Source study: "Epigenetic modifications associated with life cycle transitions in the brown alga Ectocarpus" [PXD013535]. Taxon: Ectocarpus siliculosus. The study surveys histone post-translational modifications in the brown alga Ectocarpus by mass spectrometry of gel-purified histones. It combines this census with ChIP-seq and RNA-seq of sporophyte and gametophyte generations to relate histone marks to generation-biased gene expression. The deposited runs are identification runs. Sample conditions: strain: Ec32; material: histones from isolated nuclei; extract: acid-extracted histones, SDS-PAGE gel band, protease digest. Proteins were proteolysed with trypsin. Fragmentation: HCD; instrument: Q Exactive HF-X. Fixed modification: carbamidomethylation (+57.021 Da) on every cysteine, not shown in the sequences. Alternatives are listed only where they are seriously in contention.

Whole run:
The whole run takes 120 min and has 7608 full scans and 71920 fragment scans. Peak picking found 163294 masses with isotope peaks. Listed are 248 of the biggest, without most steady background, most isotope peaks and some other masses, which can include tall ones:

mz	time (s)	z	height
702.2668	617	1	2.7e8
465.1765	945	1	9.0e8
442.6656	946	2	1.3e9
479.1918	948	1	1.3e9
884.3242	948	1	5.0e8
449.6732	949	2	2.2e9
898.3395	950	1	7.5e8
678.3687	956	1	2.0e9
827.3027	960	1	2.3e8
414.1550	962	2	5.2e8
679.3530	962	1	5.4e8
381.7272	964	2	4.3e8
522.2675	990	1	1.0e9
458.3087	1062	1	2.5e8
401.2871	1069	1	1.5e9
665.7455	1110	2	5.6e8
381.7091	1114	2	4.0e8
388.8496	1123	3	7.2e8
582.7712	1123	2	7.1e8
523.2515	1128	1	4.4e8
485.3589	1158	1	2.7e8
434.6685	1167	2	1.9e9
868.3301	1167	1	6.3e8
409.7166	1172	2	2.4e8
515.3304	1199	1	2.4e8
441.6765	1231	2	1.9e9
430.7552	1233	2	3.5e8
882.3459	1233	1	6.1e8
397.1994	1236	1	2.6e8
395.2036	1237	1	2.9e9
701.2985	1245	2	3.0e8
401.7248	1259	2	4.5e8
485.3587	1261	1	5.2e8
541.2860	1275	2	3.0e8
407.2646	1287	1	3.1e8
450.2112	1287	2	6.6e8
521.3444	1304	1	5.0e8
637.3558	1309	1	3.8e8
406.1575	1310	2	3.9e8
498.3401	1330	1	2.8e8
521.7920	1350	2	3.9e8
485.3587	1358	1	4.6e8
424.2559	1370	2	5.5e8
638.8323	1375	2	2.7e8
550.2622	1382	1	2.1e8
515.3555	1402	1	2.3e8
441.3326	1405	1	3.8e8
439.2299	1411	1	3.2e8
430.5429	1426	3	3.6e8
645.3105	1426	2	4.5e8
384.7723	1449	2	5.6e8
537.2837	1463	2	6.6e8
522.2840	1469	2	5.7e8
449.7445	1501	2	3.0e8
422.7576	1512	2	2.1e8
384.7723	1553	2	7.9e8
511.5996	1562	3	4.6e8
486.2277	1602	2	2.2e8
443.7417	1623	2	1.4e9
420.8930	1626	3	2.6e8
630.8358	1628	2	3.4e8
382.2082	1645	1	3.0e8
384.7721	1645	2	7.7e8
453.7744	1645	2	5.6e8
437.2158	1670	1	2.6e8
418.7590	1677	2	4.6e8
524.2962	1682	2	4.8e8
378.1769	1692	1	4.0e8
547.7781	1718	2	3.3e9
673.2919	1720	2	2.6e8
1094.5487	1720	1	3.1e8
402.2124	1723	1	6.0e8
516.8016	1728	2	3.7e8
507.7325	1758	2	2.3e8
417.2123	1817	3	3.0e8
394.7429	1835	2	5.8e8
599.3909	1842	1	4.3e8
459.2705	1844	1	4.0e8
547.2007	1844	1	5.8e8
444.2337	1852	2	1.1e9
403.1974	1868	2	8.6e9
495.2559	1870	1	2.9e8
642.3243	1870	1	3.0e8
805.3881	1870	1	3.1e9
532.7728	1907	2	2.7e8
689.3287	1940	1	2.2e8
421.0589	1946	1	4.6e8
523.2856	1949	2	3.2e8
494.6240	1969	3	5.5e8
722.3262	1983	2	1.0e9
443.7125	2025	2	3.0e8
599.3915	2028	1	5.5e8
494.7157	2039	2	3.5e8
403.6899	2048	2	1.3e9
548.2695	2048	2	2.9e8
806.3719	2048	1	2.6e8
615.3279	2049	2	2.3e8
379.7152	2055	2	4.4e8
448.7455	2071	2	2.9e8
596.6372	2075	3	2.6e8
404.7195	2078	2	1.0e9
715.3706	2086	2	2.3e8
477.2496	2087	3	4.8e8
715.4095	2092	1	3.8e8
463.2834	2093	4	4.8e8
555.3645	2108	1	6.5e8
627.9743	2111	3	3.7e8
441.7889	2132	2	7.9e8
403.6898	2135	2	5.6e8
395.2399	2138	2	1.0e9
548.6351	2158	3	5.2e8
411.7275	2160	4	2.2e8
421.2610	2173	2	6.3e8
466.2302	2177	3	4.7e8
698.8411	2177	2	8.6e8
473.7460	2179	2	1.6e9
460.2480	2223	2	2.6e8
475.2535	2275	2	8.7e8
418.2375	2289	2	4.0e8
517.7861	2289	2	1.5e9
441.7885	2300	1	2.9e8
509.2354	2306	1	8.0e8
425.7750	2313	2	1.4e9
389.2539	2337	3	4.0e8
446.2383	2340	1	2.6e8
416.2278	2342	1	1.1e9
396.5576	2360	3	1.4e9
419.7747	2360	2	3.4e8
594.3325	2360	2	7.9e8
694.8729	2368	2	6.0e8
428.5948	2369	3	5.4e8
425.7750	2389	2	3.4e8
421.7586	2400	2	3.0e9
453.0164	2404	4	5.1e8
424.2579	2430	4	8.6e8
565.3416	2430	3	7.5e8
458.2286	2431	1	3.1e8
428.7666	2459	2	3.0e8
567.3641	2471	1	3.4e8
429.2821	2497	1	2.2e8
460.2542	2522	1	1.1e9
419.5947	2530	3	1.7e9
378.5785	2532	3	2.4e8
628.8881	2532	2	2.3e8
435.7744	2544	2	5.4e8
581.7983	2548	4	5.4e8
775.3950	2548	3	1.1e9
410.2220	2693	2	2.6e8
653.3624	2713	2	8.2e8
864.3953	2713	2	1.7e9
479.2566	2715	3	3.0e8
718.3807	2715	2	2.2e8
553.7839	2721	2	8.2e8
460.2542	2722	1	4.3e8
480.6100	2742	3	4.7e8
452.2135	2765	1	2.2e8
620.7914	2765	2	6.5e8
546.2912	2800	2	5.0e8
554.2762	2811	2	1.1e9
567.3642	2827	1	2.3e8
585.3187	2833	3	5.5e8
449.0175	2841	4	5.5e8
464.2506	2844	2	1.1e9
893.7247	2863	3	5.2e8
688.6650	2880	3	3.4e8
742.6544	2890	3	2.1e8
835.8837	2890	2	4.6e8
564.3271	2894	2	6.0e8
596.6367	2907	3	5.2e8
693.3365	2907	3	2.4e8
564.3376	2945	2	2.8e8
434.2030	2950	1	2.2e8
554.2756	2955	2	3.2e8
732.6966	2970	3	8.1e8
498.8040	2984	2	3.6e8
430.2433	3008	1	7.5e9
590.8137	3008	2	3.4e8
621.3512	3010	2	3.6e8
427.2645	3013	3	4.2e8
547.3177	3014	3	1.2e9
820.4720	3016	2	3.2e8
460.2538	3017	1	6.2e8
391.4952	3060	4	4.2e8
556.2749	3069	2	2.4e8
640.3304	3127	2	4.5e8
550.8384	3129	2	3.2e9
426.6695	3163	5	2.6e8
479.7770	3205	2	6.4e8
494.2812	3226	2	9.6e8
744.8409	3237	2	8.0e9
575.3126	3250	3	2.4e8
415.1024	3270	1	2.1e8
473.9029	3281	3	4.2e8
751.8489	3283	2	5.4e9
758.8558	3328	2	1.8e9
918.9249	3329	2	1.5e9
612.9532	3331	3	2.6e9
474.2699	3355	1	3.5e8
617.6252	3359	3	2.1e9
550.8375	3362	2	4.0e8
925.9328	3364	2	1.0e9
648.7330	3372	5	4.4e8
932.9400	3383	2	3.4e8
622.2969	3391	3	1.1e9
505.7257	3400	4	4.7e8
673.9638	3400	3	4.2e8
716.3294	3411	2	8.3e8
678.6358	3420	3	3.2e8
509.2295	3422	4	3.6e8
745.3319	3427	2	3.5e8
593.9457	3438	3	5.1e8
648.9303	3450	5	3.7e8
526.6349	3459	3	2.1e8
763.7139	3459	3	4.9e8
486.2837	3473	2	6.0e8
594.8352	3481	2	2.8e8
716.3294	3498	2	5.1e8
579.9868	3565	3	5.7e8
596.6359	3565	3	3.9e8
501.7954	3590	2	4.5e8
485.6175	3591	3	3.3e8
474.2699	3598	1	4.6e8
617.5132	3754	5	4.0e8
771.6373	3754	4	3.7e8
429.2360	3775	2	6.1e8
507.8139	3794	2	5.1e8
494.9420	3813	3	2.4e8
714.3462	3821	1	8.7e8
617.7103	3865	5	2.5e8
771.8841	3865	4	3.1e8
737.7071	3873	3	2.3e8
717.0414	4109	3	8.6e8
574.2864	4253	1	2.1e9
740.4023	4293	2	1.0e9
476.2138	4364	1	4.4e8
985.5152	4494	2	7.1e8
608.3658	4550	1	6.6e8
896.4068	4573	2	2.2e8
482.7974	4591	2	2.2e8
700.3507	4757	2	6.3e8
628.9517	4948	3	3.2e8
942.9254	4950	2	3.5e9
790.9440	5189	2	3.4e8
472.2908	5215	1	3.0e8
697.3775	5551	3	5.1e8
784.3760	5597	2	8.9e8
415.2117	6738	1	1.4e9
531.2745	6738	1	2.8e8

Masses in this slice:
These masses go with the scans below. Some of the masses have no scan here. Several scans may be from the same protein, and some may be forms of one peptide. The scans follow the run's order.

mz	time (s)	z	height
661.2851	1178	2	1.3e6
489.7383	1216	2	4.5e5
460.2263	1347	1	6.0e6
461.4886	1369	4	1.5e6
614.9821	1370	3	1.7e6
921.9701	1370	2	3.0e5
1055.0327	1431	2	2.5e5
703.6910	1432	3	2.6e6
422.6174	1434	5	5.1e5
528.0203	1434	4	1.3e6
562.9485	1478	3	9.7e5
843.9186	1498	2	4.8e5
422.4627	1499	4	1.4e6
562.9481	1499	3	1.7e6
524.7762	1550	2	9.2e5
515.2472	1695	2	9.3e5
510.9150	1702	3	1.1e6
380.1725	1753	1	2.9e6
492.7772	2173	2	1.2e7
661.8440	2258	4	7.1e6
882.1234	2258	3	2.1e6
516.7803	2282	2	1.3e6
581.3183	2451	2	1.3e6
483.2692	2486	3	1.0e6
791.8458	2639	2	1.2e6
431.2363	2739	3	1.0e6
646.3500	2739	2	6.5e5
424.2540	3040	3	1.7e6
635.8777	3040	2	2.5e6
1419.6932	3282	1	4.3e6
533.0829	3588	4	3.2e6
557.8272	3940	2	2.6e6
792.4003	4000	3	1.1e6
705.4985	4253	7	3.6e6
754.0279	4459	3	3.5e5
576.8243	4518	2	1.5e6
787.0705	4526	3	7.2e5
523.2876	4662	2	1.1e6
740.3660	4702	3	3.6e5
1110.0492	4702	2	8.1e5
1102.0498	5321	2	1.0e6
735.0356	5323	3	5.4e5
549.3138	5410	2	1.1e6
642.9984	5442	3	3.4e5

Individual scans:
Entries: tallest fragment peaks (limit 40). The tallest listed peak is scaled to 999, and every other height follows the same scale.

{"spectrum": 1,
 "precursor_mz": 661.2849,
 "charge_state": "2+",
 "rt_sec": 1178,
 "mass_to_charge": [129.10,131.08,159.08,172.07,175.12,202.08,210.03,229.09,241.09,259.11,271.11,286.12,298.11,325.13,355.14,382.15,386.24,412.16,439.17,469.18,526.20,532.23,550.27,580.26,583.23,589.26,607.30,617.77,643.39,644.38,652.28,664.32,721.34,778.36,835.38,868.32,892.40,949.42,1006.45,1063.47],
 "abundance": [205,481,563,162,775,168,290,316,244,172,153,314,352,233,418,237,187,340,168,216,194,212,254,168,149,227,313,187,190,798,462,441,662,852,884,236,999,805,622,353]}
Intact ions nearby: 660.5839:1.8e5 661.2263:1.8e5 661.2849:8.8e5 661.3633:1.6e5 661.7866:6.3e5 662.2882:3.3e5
Fragment ions:
175.12: y1 +R
550.27: y6
607.30: y7 +G
664.32: y8 +G
721.34: y9 +G
778.36: y10 +G
835.38: y11 +G
892.40: y12 +G
949.42: y13 +G
1006.45: y14 +G
1063.47: y15 +G
532.23: y15^2
589.26: y17^2 +GG
617.77: y18^2 +G
202.08: b3 +SGG
259.11: b4 +G
241.09: b4-18
298.11: b5-18
355.14: b6-18
412.16: b7-18
469.18: b8-18
526.20: b9-18
583.23: b10-18
868.32: b15-18
652.28: precursor-18^2
172.07: int GGG
229.09: int GGGG
Sequence: SGGGGGGGGGGGGGGGGFR
Confidence: 99%
Runners-up: n/a
From: RRM domain-containing protein (Esi_0370_0009, D8LLT1)

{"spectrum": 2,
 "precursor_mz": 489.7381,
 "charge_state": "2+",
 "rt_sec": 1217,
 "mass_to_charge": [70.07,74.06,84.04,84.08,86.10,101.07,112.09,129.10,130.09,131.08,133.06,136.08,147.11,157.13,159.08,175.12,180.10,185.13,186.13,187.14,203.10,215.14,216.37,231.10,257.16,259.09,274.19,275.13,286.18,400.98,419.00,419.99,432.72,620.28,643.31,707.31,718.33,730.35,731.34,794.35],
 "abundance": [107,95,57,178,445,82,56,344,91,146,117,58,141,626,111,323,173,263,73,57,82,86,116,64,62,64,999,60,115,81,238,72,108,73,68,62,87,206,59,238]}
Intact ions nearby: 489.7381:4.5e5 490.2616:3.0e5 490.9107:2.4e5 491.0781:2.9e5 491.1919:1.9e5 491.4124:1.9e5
Fragment ions:
175.12: y1 +R
620.28: y6
707.31: y7 +S
794.35: y8 +S
185.13: b2 +AL
643.31: y7-64
730.35: y8-64
157.13: a2
70.07: immonium P
86.10: immonium L/I
112.09: immonium R-17
Sequence: ALSSGSGPM(ox)R
Confidence: 70%
Runners-up: n/a
From: RRM domain-containing protein (Esi_0370_0009, D8LLT1), if the peptide is right

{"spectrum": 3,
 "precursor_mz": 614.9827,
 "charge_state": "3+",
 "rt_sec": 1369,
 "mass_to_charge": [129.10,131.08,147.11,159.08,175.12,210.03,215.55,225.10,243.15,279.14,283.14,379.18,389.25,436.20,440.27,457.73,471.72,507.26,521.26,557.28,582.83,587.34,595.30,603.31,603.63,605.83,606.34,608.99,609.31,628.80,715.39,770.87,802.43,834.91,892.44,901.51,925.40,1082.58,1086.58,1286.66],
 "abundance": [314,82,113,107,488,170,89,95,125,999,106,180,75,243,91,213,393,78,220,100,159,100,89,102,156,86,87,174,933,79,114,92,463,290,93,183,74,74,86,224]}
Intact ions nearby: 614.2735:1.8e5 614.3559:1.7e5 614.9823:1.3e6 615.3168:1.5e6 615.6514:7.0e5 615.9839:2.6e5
Fragment ions:
175.12: y1 +R
440.27: y3 +HK
587.34: y4 +F
715.39: y5 +Q
802.43: y6 +S
901.51: y7 +V
1086.58: y9 +NA
1286.66: y11 +AE
557.28: b4
279.14: b4^2
379.18: b6^2 +AE
436.20: b7^2 +N
471.72: b8^2 +A
521.26: b9^2 +V
628.80: b11^2 +SQ
770.87: b13^2 +FH
834.91: b14^2 +K
608.99: precursor-18^3
609.31: precursor-17^3
Sequence: RREDAENAVSQFHKR
Confidence: 99%
Runners-up: n/a
From: RRM domain-containing protein (Esi_0370_0009, D8LLT1)

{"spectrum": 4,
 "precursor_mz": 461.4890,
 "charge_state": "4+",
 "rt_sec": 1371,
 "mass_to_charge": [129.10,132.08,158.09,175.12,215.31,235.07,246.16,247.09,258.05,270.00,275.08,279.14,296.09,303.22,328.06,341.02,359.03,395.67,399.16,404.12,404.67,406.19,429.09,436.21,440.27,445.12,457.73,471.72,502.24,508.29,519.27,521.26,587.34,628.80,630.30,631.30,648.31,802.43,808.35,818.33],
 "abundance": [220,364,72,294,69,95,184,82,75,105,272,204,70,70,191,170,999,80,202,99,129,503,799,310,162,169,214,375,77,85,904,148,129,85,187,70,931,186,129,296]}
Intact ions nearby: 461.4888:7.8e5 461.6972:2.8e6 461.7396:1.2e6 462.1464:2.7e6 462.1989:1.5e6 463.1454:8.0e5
The same neutral mass as scan 3, at another charge and at about the same time. The peaks in common include scan 3's b7^2, b8^2, b9^2, b11^2, y1, y3, y4 and y6.
Fragment ions:
175.12: y1 +R
303.22: y2 +K
440.27: y3 +H
587.34: y4 +F
802.43: y6 +SQ
279.14: b4^2
436.21: b7^2 +AEN
471.72: b8^2 +A
521.26: b9^2 +V
628.80: b11^2 +SQ
158.09: y1-17
Sequence: RREDAENAVSQFHKR
Confidence: 99%
Runners-up: n/a
From: RRM domain-containing protein (Esi_0370_0009, D8LLT1)
Likely co-fragmented peptide: NCELCAR, 2+, precursor 461.70. Ions: y2 246.16, b2 275.08, b3 404.12, y3 406.19, y4 519.27, y5 648.31, y6 808.35

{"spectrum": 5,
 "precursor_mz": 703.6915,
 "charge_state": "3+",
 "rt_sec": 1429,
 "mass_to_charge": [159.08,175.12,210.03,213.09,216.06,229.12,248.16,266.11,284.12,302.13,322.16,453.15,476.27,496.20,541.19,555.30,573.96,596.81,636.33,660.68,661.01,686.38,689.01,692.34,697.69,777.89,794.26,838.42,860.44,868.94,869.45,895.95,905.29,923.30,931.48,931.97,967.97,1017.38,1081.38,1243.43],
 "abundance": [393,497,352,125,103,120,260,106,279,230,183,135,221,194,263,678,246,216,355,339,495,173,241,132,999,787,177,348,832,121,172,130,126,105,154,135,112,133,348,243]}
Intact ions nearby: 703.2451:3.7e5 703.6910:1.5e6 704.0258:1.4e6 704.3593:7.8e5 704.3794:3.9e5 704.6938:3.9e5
Fragment ions:
175.12: y1 +R
555.30: y5
838.42: y8 +PAD
596.81: y11^2 +PTR
868.94: y15^2
660.68: y18^3 +TAA
302.13: b3 +ETA
636.33: b11^2
777.89: b14^2 +PAD
967.97: b18^2
860.44: y15-17^2
895.95: y16-17^2
931.48: y17-17^2
213.09: b2-18
284.12: b3-18
697.69: precursor-18^3
661.01: y18^3 iso1
869.45: y15^2 iso1
Sequence: ETAAPYQRPTRPADGVHSR
Confidence: 90%
Runners-up: n/a
From: RRM domain-containing protein (Esi_0370_0009, D8LLT1)

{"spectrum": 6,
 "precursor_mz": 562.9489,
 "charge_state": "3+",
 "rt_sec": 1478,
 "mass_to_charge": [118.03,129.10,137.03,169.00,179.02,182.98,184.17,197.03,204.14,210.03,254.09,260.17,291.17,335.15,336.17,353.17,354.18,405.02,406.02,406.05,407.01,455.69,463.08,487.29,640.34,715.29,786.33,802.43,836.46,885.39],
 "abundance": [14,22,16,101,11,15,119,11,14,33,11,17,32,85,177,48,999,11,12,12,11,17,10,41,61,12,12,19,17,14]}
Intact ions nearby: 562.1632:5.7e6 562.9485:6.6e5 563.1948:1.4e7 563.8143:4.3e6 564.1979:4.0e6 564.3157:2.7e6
Fragment ions:
802.43: y6
715.29: b6
786.33: b7 +A
Sequence: REDAENAVSQFHKR
Confidence: 60%
Runners-up: n/a
From: RRM domain-containing protein (Esi_0370_0009, D8LLT1), if the peptide is right

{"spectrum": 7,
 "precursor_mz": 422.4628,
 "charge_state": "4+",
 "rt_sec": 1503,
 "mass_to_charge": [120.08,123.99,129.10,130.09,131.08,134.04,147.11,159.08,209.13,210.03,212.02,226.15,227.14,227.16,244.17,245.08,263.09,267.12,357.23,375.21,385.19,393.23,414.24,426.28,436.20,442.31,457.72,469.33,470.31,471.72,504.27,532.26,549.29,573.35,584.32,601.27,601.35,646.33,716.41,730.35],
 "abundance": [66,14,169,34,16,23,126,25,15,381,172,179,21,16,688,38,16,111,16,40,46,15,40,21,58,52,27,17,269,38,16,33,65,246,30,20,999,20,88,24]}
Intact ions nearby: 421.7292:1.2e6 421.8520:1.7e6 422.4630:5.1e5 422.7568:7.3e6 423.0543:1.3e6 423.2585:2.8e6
Relative to scan 3, this peptide measures about 156.10 Da lighter. Recurring here: that scan's b7^2 and b8^2. Shifted by that mass: that scan's y6 to 646.33 (y5 here).
Fragment ions:
147.11: y1 +K
646.33: y5
436.20: b7^2
471.72: b8^2 +A
129.10: y1-18
130.09: y1-17
120.08: immonium F
Sequence: RREDAENAVSQFHK
Confidence: 90%
Runners-up: n/a
From: RRM domain-containing protein (Esi_0370_0009, D8LLT1)

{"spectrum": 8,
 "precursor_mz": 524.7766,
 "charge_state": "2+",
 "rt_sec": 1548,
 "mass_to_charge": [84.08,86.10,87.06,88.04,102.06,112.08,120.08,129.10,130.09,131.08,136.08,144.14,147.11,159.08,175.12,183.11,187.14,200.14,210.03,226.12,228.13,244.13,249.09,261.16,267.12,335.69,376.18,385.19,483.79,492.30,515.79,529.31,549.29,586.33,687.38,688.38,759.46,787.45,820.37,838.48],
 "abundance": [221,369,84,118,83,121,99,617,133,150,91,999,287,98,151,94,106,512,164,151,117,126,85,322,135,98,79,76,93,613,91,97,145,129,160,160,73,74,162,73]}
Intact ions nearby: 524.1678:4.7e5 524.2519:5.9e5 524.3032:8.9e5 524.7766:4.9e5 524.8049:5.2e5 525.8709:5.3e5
Fragment ions:
175.12: y1 +R
529.31: y5
586.33: y6 +G
687.38: y7 +T
187.14: a2
86.10: immonium L/I
Sequence: ITM(ox)TGPVASR
Confidence: 90%
Runners-up: n/a
From: RRM domain-containing protein (Esi_0370_0009, D8LLT1)

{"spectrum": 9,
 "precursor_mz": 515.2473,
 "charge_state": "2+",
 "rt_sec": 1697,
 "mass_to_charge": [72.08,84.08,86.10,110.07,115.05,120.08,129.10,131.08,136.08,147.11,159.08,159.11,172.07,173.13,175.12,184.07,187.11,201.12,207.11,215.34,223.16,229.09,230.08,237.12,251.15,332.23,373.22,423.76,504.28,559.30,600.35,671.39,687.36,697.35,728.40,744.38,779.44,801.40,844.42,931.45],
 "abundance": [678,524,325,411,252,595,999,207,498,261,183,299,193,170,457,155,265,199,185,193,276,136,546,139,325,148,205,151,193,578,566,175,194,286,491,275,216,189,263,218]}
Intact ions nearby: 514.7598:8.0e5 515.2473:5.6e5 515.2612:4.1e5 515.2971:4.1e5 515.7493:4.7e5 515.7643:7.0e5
Fragment ions:
175.12: y1 +R
559.30: y4 +PTW
687.36: y6 +GA
744.38: y7 +G
801.40: y8 +G
115.05: b2 +GG
172.07: b3 +G
229.09: b4 +G
Sequence: GGGGGGGAPTWR
Confidence: 98%
Runners-up: n/a
From: RRM domain-containing protein (Esi_0370_0009, D8LLT1)
Likely co-fragmented peptide: GGDAGAGGLPTR, 2+, precursor 514.76. Ions: b3 230.08, y3 373.22, y6 600.35, y7 671.39, y8 728.40

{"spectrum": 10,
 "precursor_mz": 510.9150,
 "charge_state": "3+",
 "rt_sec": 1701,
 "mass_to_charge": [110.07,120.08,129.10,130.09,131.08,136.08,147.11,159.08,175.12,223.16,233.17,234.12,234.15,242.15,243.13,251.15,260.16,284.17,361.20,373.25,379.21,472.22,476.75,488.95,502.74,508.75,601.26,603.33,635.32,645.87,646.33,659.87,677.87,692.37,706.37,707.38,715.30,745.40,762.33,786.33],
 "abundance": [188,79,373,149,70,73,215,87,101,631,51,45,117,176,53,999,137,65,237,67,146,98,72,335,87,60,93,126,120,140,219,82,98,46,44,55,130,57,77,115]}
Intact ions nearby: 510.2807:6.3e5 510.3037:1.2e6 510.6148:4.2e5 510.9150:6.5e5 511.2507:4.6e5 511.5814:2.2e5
Fragment ions:
147.11: y1 +K
284.17: y2 +H
646.33: y5 +SQF
745.40: y6 +V
472.22: b4
601.26: b5 +E
715.30: b6 +N
786.33: b7 +A
129.10: y1-18
130.09: y1-17
110.07: immonium H
120.08: immonium F
Sequence: REDAENAVSQFHK
Confidence: 99%
Runners-up: n/a
From: RRM domain-containing protein (Esi_0370_0009, D8LLT1)

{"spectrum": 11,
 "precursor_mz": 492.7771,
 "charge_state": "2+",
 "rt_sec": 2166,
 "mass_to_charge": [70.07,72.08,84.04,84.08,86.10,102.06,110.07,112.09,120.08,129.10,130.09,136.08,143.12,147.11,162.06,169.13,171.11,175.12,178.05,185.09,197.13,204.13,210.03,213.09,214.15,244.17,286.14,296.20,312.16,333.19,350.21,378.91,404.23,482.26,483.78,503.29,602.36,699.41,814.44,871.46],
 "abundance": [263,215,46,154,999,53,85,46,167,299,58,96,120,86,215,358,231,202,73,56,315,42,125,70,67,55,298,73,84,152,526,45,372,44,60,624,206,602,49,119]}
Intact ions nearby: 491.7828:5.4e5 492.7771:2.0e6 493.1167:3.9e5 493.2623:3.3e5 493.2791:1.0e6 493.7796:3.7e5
Fragment ions:
175.12: y1 +R
333.19: y3 +GT
404.23: y4 +A
503.29: y5 +V
602.36: y6 +V
699.41: y7 +P
350.21: y7^2
814.44: y8 +D
871.46: y9 +G
171.11: b2 +LG
286.14: b3 +D
482.26: b5 +PV
143.12: a2
483.78: precursor-18^2
169.13: int PV-28
185.09: int DP-28
197.13: int PV
213.09: int DP
296.20: int PVV
312.16: int DPV
70.07: immonium P
72.08: immonium V
86.10: immonium L/I
112.09: immonium R-17
Sequence: LGDPVVAGTR
Confidence: 99%
Runners-up: n/a
From: RRM domain-containing protein (Esi_0370_0009, D8LLT1)

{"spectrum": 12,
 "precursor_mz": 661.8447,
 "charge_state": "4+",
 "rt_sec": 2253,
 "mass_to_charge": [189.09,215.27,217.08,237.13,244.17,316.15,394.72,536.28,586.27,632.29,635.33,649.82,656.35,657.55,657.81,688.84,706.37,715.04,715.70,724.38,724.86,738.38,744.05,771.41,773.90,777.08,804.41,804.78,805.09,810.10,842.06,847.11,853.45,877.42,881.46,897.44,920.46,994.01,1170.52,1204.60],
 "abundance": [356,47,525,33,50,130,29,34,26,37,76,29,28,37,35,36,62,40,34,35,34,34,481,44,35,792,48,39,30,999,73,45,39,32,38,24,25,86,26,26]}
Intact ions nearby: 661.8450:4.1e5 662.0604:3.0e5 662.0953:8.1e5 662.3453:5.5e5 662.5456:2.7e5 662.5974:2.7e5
Fragment ions:
635.33: y6
706.37: y7 +A
1204.60: y12
724.38: y14^2 +SR
773.90: y15^2 +V
881.46: y17^2 +SQ
994.01: y19^2 +PQ
715.04: y20^3 +R
744.05: y21^3 +S
777.08: y22^3 +V
810.10: y23^3 +V
217.08: b2 +SE
316.15: b3 +V
920.46: b17^2
738.38: b7-17
189.09: a2
Sequence: SEVVSRPQSQVSRPQSSVAGNFAAR
Confidence: 99%
Runners-up: n/a
From: RRM domain-containing protein (Esi_0370_0009, D8LLT1)

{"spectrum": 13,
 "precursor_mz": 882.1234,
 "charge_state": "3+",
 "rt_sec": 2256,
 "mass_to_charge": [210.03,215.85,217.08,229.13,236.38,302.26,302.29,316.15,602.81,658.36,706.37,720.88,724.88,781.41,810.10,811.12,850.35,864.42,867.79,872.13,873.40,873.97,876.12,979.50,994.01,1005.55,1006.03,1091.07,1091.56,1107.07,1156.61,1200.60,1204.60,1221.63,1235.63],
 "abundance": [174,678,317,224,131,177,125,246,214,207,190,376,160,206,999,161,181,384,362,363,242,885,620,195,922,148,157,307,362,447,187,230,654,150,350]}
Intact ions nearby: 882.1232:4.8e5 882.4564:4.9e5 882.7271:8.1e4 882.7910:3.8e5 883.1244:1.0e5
Same neutral mass as scan 12, in a different charge state and at about the same time. Recurring here: that scan's b2, b3, y7, y12 and y19^2.
Fragment ions:
706.37: y7
979.50: y10 +SSV
1204.60: y12 +PQ
602.81: y12^2
994.01: y19^2
217.08: b2 +SE
316.15: b3 +V
658.36: b6 +VSR
720.88: b13^2
1091.07: b21^2
1235.63: b24^2 +FAA
229.13: y2-17
1107.07: y21-17^2
1156.61: y22-17^2
876.12: precursor-18^3
Sequence: SEVVSRPQSQVSRPQSSVAGNFAAR
Confidence: 90%
Runners-up: n/a
From: RRM domain-containing protein (Esi_0370_0009, D8LLT1)

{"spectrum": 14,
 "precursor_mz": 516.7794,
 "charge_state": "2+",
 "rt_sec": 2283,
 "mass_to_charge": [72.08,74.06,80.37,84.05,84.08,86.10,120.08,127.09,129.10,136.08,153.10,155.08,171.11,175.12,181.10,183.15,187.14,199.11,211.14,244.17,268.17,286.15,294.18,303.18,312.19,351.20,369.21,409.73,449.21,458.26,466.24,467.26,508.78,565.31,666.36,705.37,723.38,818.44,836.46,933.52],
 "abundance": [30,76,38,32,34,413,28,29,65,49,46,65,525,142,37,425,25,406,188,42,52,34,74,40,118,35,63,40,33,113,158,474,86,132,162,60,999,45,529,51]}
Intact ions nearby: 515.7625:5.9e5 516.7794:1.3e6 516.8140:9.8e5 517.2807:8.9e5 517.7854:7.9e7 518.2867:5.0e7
Fragment ions:
175.12: y1 +R
187.14: a2
72.08: immonium V
74.06: immonium T
86.10: immonium L/I
Sequence: ITMTGPVASR
Confidence: 50%
Runners-up: n/a
From: RRM domain-containing protein (Esi_0370_0009, D8LLT1), if the peptide is right

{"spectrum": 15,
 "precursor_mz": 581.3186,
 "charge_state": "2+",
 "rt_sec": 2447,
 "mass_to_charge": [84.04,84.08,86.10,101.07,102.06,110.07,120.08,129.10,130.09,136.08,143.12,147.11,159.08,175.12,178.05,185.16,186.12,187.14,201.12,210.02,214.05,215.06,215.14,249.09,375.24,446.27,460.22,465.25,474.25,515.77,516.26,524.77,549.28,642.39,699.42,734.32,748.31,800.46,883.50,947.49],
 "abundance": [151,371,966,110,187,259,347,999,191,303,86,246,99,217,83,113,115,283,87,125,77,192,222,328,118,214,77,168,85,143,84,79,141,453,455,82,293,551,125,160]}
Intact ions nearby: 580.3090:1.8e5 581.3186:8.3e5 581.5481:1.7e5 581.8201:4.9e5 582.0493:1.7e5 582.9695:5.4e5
Compared with scan 8, this peptide measures about 113.08 Da heavier. Moved by the same mass: that scan's y5 to 642.39 (y6 here), y6 to 699.42 (y7 here), y7 to 800.46 (y8 here).
Fragment ions:
375.24: y3 +SRL
446.27: y4 +A
642.39: y6 +PV
699.42: y7 +G
800.46: y8 +T
947.49: y9 +M(ox)
474.25: y9^2
524.77: y10^2 +T
215.14: b2 +IT
515.77: b10^2
883.50: y9-64
465.25: y9-18^2
516.26: y10-17^2
187.14: a2
159.08: int TG
249.09: int TM(ox)
86.10: immonium L/I
Sequence: ITM(ox)TGPVASRL
Confidence: 99%
Runners-up: n/a
From: RRM domain-containing protein (Esi_0370_0009, D8LLT1)

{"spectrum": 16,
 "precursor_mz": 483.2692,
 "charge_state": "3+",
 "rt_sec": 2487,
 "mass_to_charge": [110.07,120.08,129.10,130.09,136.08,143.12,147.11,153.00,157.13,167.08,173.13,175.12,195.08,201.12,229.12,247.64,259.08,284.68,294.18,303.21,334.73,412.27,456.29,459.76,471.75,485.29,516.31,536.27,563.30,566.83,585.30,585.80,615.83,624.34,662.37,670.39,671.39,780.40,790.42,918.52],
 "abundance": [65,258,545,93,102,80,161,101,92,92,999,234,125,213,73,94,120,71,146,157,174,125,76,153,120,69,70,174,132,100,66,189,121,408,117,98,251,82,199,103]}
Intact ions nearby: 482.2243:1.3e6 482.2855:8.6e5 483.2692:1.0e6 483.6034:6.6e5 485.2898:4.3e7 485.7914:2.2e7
Fragment ions:
175.12: y1 +R
303.21: y2 +K
563.30: y4 +ME
662.37: y5 +V
790.42: y6 +Q
918.52: y7 +K
459.76: y7^2
516.31: y8^2 +I
566.83: y9^2 +T
624.34: y10^2 +D
201.12: b2 +SL
615.83: y10-17^2
173.13: a2
229.12: int LD
Sequence: SLDTIKQVMEKR
Confidence: 99%
Runners-up: n/a
From: Small ribosomal subunit protein uS5c (rps5, D1J736)

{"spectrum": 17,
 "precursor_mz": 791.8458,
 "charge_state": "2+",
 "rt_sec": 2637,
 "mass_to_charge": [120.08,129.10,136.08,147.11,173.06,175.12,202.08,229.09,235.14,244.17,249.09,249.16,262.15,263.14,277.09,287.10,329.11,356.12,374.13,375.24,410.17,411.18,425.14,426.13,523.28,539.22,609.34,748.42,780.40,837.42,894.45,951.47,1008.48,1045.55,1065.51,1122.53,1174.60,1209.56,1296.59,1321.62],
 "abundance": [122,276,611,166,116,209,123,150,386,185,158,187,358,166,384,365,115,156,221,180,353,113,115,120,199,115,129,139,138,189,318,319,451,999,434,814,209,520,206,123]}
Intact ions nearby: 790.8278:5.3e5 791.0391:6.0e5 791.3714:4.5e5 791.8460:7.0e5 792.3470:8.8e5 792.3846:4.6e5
Fragment ions:
175.12: y1 +R
262.15: y2 +S
375.24: y3 +L
609.34: y5 +SF
780.40: y7 +GN
837.42: y8 +G
894.45: y9 +G
951.47: y10 +G
1008.48: y11 +G
1065.51: y12 +G
1122.53: y13 +G
1209.56: y14 +S
1296.59: y15 +S
173.06: b2 +N(deam)G
287.10: b3 +N
374.13: b4 +S
356.12: b4-18
202.08: int NS
229.09: int GGN
120.08: immonium F
Sequence: N(deam)GNSSGGGGGGGNSFLSR
Confidence: 95%
Runners-up: n/a
From: RRM domain-containing protein (Esi_0370_0009, D8LLT1)

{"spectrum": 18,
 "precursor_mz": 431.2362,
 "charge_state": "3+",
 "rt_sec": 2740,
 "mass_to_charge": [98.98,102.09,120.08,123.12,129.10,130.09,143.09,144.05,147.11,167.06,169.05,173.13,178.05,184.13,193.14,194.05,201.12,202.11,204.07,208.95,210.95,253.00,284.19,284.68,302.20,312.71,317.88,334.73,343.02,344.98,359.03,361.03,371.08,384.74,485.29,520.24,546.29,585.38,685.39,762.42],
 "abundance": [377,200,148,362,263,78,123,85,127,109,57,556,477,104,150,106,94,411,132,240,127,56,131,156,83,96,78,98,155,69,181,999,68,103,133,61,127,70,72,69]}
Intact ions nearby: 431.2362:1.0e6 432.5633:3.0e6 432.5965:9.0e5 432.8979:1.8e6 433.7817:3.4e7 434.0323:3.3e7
Compared with scan 16, the neutral mass is about 156.10 Da lighter. The peaks in common include scan 16's b2. Shifted by that mass, divided by the ion's charge: scan 16's y2 to 147.11 (y1 here), y7 to 762.42 (y6 here), y10^2 to 546.29 (y9^2 here).
Fragment ions:
147.11: y1 +K
762.42: y6
546.29: y9^2 +DTI
201.12: b2 +SL
129.10: y1-18
130.09: y1-17
173.13: a2
Sequence: SLDTIKQVMEK
Confidence: 90%
Runners-up: n/a
From: Small ribosomal subunit protein uS5c (rps5, D1J736)

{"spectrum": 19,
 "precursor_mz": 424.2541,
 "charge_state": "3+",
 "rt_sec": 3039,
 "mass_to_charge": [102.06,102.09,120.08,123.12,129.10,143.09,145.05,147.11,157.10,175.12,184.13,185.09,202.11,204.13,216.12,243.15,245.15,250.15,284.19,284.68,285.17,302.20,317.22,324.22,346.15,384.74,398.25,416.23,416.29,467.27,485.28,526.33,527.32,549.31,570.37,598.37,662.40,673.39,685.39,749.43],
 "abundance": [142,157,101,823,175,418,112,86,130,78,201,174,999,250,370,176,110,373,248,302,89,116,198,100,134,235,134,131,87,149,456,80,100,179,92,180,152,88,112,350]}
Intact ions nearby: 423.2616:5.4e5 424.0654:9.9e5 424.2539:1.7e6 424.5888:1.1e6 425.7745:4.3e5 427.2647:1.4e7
Fragment ions:
147.11: y1 +K
204.13: y2 +G
317.22: y3 +L
416.29: y4 +V
673.39: y6 +EQ
285.17: b2 +RQ
398.25: b3 +I
485.28: b4 +S
243.15: b4^2
598.37: b5 +L
129.10: y1-18
527.32: y5-17
384.74: y7-18^2
549.31: y10-17^2
467.27: b4-18
570.37: a5
102.06: immonium E
Sequence: RQISLEQVLGK
Confidence: 99%
Runners-up: n/a
From: Small ribosomal subunit protein uS5c (rps5, D1J736)

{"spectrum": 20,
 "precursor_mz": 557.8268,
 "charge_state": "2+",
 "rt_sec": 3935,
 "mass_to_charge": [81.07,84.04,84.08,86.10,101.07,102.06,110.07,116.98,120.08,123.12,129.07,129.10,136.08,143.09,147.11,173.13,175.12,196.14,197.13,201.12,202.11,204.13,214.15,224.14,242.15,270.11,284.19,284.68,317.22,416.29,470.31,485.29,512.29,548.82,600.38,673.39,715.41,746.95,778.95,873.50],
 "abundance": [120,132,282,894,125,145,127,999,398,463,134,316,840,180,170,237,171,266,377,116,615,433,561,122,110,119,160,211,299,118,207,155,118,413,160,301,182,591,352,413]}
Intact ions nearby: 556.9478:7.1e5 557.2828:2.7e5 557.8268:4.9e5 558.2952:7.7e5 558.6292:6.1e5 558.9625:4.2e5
Compared with scan 19, the neutral mass is about 156.10 Da lighter. The peaks in common include that scan's y1, y2, y3, y4 and y6. Moved by the same mass: scan 19's b3 to 242.15 (b2 here).
Fragment ions:
147.11: y1 +K
204.13: y2 +G
317.22: y3 +L
416.29: y4 +V
673.39: y6 +EQ
873.50: y8 +SL
242.15: b2 +QI
129.10: y1-18
485.29: y9-17^2
224.14: b2-18
101.07: a1
214.15: a2
548.82: precursor-18^2
84.04: immonium E-18
84.08: immonium K-17
86.10: immonium L/I
102.06: immonium E
Sequence: QISLEQVLGK
Confidence: 99%
Runners-up: n/a
From: Small ribosomal subunit protein uS5c (rps5, D1J736)

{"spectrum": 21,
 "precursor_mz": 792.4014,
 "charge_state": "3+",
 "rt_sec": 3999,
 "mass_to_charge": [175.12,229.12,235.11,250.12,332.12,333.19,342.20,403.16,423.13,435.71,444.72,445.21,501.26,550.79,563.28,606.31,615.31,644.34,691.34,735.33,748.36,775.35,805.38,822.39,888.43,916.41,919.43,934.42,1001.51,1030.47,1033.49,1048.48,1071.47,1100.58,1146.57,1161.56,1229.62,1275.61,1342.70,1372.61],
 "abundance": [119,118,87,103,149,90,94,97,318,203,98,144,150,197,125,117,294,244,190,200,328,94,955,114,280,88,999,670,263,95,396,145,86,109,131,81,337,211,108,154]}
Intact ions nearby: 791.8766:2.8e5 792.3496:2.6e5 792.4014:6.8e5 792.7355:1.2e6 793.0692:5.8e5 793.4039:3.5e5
Fragment ions:
175.12: y1 +R
333.19: y3 +SA
563.28: y5 +TE
691.34: y7 +GA
748.36: y8 +G
805.38: y9 +G
934.42: y10 +E
1033.49: y11 +V
1146.57: y12 +I
1275.61: y13 +E
644.34: b6
888.43: b8 +PM(ox)
444.72: b8^2
1001.51: b9 +I
501.26: b9^2
1100.58: b10 +V
550.79: b10^2
1229.62: b11 +E
615.31: b11^2
1342.70: b12 +I
916.41: y10-18
435.71: b8-18^2
606.31: b11-18^2
229.12: int LD
342.20: int IVE
403.16: int GTPM(ox)
Sequence: RTLDGTPM(ox)IVEIVEGGGATESAR
Confidence: 99%
Runners-up: n/a
From: RRM domain-containing protein (Esi_0370_0009, D8LLT1)

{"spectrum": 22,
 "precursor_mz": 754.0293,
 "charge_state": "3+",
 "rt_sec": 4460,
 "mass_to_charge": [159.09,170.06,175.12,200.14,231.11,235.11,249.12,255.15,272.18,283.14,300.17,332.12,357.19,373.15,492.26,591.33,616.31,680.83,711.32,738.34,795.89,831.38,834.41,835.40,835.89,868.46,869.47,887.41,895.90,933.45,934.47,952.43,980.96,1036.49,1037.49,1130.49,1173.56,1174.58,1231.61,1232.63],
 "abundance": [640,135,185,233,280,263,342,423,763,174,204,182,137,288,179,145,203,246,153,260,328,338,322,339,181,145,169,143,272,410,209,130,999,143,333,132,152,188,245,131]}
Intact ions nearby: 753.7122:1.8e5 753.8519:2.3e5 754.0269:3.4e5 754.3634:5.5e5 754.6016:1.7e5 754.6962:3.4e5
Fragment ions:
175.12: y1 +R
492.26: y4 +GPY
591.33: y5 +V
834.41: y8 +GGE
1174.58: y11 +PDK
1231.61: y12 +G
616.31: y12^2
680.83: y13^2 +E
738.34: y14^2 +D
831.38: y15^2 +W
895.90: y16^2 +E
980.96: y18^2 +GL
1037.49: y19^2 +L
300.17: b2 +WL
357.19: b3 +G
272.18: a2
159.09: immonium W
835.40: y8 iso1
Sequence: WLGLEWDEGPDKGGEVGPYR
Confidence: 99%
Runners-up: n/a
From: glutamate--tRNA ligase (GTS, D7G909)

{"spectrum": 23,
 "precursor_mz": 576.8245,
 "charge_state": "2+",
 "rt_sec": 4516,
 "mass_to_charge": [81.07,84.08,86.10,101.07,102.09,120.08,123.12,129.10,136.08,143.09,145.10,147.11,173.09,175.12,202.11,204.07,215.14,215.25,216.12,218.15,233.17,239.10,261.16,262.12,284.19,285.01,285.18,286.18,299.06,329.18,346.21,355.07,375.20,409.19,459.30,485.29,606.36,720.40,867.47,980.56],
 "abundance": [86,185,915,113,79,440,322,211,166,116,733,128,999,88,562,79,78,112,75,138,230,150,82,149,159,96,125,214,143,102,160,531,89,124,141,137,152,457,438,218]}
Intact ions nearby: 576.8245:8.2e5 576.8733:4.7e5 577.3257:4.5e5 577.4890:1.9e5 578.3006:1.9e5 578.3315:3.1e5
Fragment ions:
147.11: y1 +K
218.15: y2 +A
346.21: y3 +Q
459.30: y4 +L
606.36: y5 +F
720.40: y6 +N
867.47: y7 +F
980.56: y8 +L
173.09: b2 +TA
286.18: b3 +L
129.10: y1-18
329.18: y3-17
145.10: a2
233.17: int LF-28
261.16: int LF
262.12: int FN
375.20: int LFN
409.19: int FNF
84.08: immonium K-17
86.10: immonium L/I
101.07: immonium Q
120.08: immonium F
Sequence: TALFNFLQAK
Confidence: 99%
Runners-up: n/a
From: glutamate--tRNA ligase (GTS, D7G909)

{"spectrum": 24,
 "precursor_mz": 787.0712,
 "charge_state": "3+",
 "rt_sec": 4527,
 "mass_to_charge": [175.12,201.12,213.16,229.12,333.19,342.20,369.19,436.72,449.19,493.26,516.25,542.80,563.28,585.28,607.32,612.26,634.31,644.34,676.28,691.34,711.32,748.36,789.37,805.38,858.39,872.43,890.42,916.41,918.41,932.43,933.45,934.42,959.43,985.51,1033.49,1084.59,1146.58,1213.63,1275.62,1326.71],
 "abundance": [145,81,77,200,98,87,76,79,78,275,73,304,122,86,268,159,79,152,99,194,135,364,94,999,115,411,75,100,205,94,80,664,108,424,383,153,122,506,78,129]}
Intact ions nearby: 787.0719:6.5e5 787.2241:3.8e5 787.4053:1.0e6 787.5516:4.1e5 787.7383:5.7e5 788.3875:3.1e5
Relative to scan 21, this peptide measures about 15.99 Da lighter. Recurring here: that scan's y5, y7, y8, y9, y10, y11, y12 and y13. Moved by the same mass, divided by the ion's charge: scan 21's b8 to 872.43, b8^2 to 436.72, b9 to 985.51, b9^2 to 493.26, b10 to 1084.59.
Fragment ions:
175.12: y1 +R
333.19: y3 +SA
563.28: y5 +TE
634.31: y6 +A
691.34: y7 +G
748.36: y8 +G
805.38: y9 +G
934.42: y10 +E
1033.49: y11 +V
1146.58: y12 +I
1275.62: y13 +E
644.34: b6
872.43: b8 +PM
436.72: b8^2
985.51: b9 +I
493.26: b9^2
1084.59: b10 +V
542.80: b10^2
1213.63: b11 +E
607.32: b11^2
1326.71: b12 +I
916.41: y10-18
201.12: int LD-28
213.16: int IV
229.12: int LD
342.20: int IVE
Sequence: RTLDGTPMIVEIVEGGGATESAR
Confidence: 99%
Runners-up: n/a
From: RRM domain-containing protein (Esi_0370_0009, D8LLT1)

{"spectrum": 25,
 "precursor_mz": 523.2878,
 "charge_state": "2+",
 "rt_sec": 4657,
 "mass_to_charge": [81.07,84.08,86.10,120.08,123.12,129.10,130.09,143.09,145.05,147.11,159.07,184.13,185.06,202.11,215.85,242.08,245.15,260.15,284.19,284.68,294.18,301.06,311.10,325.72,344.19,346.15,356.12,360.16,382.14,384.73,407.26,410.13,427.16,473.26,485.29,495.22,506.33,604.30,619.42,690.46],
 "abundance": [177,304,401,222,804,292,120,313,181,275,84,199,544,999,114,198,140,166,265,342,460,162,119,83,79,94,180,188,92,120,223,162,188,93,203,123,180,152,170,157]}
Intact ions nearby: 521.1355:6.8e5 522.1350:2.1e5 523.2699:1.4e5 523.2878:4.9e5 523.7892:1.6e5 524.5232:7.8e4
Fragment ions:
147.11: y1 +K
294.18: y2 +F
407.26: y3 +I
506.33: y4 +V
619.42: y5 +L
690.46: y6 +A
185.06: b2 +SN(-nh3)
242.08: b3 +G
356.12: b4 +N
427.16: b5 +A
129.10: y1-18
130.09: y1-17
410.13: b5-17
84.08: immonium K-17
86.10: immonium L/I
120.08: immonium F
Sequence: SN(-nh3)GNALVIFK
Confidence: 70%
Runners-up: n/a
From: RRM domain-containing protein (Esi_0370_0009, D8LLT1), if the peptide is right

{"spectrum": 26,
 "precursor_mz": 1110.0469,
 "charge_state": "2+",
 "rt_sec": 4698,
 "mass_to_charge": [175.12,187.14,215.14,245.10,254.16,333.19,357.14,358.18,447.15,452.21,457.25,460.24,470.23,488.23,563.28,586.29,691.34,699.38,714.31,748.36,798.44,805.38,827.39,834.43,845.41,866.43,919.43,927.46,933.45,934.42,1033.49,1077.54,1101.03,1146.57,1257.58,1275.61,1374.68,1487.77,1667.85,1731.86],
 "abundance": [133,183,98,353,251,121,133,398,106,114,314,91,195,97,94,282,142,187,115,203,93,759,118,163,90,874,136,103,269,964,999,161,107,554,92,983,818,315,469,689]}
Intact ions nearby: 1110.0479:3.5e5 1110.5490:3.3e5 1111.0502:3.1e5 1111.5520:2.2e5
Relative to scan 21, this peptide measures about 156.10 Da lighter. Recurring here: that scan's y5, y7, y8, y9, y10, y11, y12 and y13. Moved by the same mass: that scan's b6 to 488.23 (b5 here), b9 to 845.41 (b8 here).
Fragment ions:
175.12: y1 +R
333.19: y3 +SA
563.28: y5 +TE
691.34: y7 +GA
748.36: y8 +G
805.38: y9 +G
934.42: y10 +E
1033.49: y11 +V
1146.57: y12 +I
1275.61: y13 +E
1374.68: y14 +V
1487.77: y15 +I
1731.86: y17 +PM(ox)
866.43: y17^2
215.14: b2 +TL
488.23: b5 +DGT
845.41: b8 +PM(ox)I
1667.85: y17-64
834.43: y17-64^2
470.23: b5-18
714.31: b7-18
827.39: b8-18
187.14: a2
460.24: a5
245.10: int PM(ox)
358.18: int PM(ox)I
457.25: int PM(ox)IV
586.29: int PM(ox)IVE
Sequence: TLDGTPM(ox)IVEIVEGGGATESAR
Confidence: 99%
Runners-up: n/a
From: RRM domain-containing protein (Esi_0370_0009, D8LLT1)

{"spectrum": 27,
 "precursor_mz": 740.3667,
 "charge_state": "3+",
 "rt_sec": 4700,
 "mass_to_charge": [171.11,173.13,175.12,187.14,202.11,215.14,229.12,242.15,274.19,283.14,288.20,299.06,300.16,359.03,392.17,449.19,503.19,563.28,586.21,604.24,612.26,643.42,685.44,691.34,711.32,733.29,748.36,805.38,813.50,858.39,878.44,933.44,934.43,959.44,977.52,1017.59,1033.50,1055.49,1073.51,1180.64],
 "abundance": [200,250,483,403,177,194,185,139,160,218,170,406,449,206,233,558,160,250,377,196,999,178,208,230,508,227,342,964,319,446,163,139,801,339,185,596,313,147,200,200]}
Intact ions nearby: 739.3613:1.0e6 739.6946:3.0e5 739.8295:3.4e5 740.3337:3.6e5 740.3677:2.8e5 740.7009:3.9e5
The same neutral mass as scan 26, in a different charge state and at about the same time. The peaks in common include scan 26's b2, y1, y5, y7, y8, y9, y10 and y11.
Fragment ions:
175.12: y1 +R
563.28: y5
691.34: y7 +GA
748.36: y8 +G
805.38: y9 +G
934.43: y10 +E
1033.50: y11 +V
215.14: b2 +TL
1073.51: b10
1055.49: b10-18
187.14: a2
Sequence: TLDGTPM(ox)IVEIVEGGGATESAR
Confidence: 90%
Runners-up: n/a
From: RRM domain-containing protein (Esi_0370_0009, D8LLT1)

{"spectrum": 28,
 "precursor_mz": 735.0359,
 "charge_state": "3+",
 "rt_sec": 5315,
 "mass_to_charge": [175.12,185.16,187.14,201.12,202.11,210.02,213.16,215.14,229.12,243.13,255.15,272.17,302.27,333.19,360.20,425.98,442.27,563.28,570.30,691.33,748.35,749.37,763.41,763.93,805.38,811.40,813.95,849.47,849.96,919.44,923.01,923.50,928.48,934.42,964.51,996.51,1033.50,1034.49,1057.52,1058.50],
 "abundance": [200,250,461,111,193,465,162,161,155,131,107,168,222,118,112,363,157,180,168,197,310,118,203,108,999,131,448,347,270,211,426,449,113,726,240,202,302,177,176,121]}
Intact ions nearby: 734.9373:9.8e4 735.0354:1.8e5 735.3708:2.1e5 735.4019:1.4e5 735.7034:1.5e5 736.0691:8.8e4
Against scan 27, the neutral mass is about 15.99 Da lighter. The peaks in common include that scan's b2, y1, y5, y7, y8, y9, y10 and y11. Shifted by that mass: that scan's b10 to 1057.52.
Fragment ions:
175.12: y1 +R
333.19: y3 +SA
563.28: y5 +TE
691.33: y7 +GA
748.35: y8 +G
805.38: y9 +G
934.42: y10 +E
1033.50: y11 +V
215.14: b2 +TL
928.48: b9
1057.52: b10 +E
811.40: b8-18
187.14: a2
185.16: int IV-28
201.12: int LD-28
213.16: int IV
229.12: int LD
243.13: int EI
570.30: int PMIVE
Sequence: TLDGTPMIVEIVEGGGATESAR
Confidence: 99%
Runners-up: n/a
From: RRM domain-containing protein (Esi_0370_0009, D8LLT1)

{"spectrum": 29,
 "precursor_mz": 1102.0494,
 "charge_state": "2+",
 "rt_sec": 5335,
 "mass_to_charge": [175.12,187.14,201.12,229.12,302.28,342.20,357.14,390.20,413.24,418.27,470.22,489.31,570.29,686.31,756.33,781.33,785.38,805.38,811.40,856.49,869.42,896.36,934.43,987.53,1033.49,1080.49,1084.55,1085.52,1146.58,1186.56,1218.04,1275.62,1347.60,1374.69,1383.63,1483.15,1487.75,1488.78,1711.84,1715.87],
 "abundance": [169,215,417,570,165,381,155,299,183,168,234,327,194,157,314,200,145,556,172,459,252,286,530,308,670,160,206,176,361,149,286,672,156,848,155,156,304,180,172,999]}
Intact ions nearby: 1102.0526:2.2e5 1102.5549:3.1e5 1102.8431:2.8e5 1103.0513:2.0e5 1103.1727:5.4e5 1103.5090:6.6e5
Same neutral mass as scan 28, at another charge and at about the same time. The peaks in common include that scan's y1, y9, y10 and y11.
Fragment ions:
175.12: y1 +R
805.38: y9
934.43: y10 +E
1033.49: y11 +V
1146.58: y12 +I
1275.62: y13 +E
1374.69: y14 +V
1715.87: y17 +PMI
470.22: b5-18
811.40: b8-18
187.14: a2
201.12: int LD-28
229.12: int LD
342.20: int IVE
570.29: int PMIVE
Sequence: TLDGTPMIVEIVEGGGATESAR
Confidence: 90%
Runners-up: n/a
From: RRM domain-containing protein (Esi_0370_0009, D8LLT1)

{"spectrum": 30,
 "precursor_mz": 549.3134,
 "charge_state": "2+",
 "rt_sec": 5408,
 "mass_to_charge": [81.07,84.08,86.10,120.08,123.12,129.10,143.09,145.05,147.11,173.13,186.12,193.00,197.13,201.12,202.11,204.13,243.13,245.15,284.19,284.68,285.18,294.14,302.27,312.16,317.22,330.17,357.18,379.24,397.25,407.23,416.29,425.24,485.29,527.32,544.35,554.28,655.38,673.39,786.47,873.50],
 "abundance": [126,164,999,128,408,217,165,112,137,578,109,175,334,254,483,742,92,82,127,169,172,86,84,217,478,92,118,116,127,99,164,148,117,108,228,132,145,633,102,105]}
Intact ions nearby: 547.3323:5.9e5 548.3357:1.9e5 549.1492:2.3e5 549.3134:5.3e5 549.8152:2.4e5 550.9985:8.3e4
Against scan 20, the neutral mass is about 17.03 Da lighter. The peaks in common include that scan's y1, y2, y3, y4 and y6.
Fragment ions:
147.11: y1 +K
204.13: y2 +G
317.22: y3 +L
416.29: y4 +V
544.35: y5 +Q
673.39: y6 +E
786.47: y7 +L
312.16: b3 +(pyro)-QIS
425.24: b4 +L
554.28: b5 +E
129.10: y1-18
186.12: y2-18
527.32: y5-17
655.38: y6-18
485.29: y9-17^2
294.14: b3-18
407.23: b4-18
197.13: a2
397.25: a4
173.13: int IS-28
201.12: int IS
243.13: int LE
330.17: int SLE
357.18: int EQV
84.08: immonium K-17
86.10: immonium L/I
Sequence: (pyro)-QISLEQVLGK
Confidence: 99%
Runners-up: n/a
From: Small ribosomal subunit protein uS5c (rps5, D1J736)

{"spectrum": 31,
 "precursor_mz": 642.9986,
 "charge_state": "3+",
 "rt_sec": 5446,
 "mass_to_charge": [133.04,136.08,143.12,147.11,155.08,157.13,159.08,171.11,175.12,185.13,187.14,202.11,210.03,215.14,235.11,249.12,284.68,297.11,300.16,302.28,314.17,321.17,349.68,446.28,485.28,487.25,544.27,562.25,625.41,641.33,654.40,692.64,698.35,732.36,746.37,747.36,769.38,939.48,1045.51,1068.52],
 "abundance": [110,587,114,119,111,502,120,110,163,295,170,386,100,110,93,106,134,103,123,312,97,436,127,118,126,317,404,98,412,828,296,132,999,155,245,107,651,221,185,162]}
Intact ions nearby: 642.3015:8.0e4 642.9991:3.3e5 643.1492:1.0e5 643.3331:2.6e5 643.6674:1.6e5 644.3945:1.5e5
Fragment ions:
147.11: y1 +K
487.25: y5
544.27: y6 +G
641.33: y7 +P
321.17: y7^2
698.35: y8 +G
349.68: y8^2
769.38: y9 +A
939.48: y11 +GL
1068.52: y12 +E
185.13: b2 +AL
314.17: b3 +E
746.37: b7
1045.51: b10 +IEG
157.13: a2
143.12: int GL-28
155.08: int GP
171.11: int GL
300.16: int LEG
Sequence: ALEGLDFIEGLAGPGPGGEK
Confidence: 99%
Runners-up: n/a
From: Uncharacterized protein (Esi_0110_0040, D7FHR0)

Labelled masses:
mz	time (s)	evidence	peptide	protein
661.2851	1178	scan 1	SGGGGGGGGGGGGGGGGFR	RRM domain-containing protein (D8LLT1)
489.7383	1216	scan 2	ALSSGSGPM(ox)R (uncertain)	RRM domain-containing protein (D8LLT1), if the peptide is right
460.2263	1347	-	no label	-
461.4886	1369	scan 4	RREDAENAVSQFHKR	RRM domain-containing protein (D8LLT1)
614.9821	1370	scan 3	RREDAENAVSQFHKR	RRM domain-containing protein (D8LLT1)
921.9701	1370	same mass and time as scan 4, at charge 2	RREDAENAVSQFHKR	RRM domain-containing protein (D8LLT1)
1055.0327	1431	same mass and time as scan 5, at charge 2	ETAAPYQRPTRPADGVHSR	RRM domain-containing protein (D8LLT1)
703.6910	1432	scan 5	ETAAPYQRPTRPADGVHSR	RRM domain-containing protein (D8LLT1)
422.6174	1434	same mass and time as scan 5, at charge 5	ETAAPYQRPTRPADGVHSR	RRM domain-containing protein (D8LLT1)
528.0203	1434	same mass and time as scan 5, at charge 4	ETAAPYQRPTRPADGVHSR	RRM domain-containing protein (D8LLT1)
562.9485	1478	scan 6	REDAENAVSQFHKR (uncertain)	RRM domain-containing protein (D8LLT1), if the peptide is right
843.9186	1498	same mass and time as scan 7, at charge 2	RREDAENAVSQFHK	RRM domain-containing protein (D8LLT1)
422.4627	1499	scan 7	RREDAENAVSQFHK	RRM domain-containing protein (D8LLT1)
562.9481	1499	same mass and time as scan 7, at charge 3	RREDAENAVSQFHK	RRM domain-containing protein (D8LLT1)
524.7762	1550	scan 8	ITM(ox)TGPVASR	RRM domain-containing protein (D8LLT1)
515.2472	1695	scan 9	GGGGGGGAPTWR	RRM domain-containing protein (D8LLT1)
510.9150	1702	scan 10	REDAENAVSQFHK	RRM domain-containing protein (D8LLT1)
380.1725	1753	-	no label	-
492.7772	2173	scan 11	LGDPVVAGTR	RRM domain-containing protein (D8LLT1)
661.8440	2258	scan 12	SEVVSRPQSQVSRPQSSVAGNFAAR	RRM domain-containing protein (D8LLT1)
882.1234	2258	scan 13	SEVVSRPQSQVSRPQSSVAGNFAAR	RRM domain-containing protein (D8LLT1)
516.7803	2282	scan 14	ITMTGPVASR (uncertain)	RRM domain-containing protein (D8LLT1), if the peptide is right
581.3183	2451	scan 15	ITM(ox)TGPVASRL	RRM domain-containing protein (D8LLT1)
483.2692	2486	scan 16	SLDTIKQVMEKR	rps5
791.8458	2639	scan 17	N(deam)GNSSGGGGGGGNSFLSR	RRM domain-containing protein (D8LLT1)
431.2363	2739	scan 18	SLDTIKQVMEK	rps5
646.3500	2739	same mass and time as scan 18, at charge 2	SLDTIKQVMEK	rps5
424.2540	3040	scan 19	RQISLEQVLGK	rps5
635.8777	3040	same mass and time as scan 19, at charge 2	RQISLEQVLGK	rps5
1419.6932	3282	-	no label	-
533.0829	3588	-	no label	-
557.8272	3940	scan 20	QISLEQVLGK	rps5
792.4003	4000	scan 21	RTLDGTPM(ox)IVEIVEGGGATESAR	RRM domain-containing protein (D8LLT1)
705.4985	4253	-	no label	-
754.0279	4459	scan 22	WLGLEWDEGPDKGGEVGPYR	GTS
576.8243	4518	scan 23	TALFNFLQAK	GTS
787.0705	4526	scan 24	RTLDGTPMIVEIVEGGGATESAR	RRM domain-containing protein (D8LLT1)
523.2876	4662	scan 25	SN(-nh3)GNALVIFK (uncertain)	RRM domain-containing protein (D8LLT1), if the peptide is right
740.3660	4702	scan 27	TLDGTPM(ox)IVEIVEGGGATESAR	RRM domain-containing protein (D8LLT1)
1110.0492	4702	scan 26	TLDGTPM(ox)IVEIVEGGGATESAR	RRM domain-containing protein (D8LLT1)
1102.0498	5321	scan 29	TLDGTPMIVEIVEGGGATESAR	RRM domain-containing protein (D8LLT1)
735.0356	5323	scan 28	TLDGTPMIVEIVEGGGATESAR	RRM domain-containing protein (D8LLT1)
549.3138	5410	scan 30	(pyro)-QISLEQVLGK	rps5
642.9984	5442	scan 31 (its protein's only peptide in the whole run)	ALEGLDFIEGLAGPGPGGEK	Uncharacterized protein (D7FHR0) (rests on one peptide)

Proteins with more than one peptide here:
- Scans 1, 3, 4, 5, 7, 8, 9, 10, 11, 12, 13, 15, 17, 21, 24, 26, 27, 28 and 29: 13 peptides of RRM domain-containing protein (Esi_0370_0009, D8LLT1). These scans cover residues 37-61, 81-109, 157-193, 200-211, 261-271, 390-407 and 413-431 of its 498 residues. Scans 2, 6, 14 and 25 may belong here too.
- Scans 16, 18, 19, 20 and 30: 4 peptides of Small ribosomal subunit protein uS5c (rps5, D1J736). These scans cover residues 146-167 of its 167 residues.
- Scans 22 and 23: 2 peptides of glutamate--tRNA ligase (GTS, D7G909). These scans cover residues 92-101 and 133-152 of its 570 residues.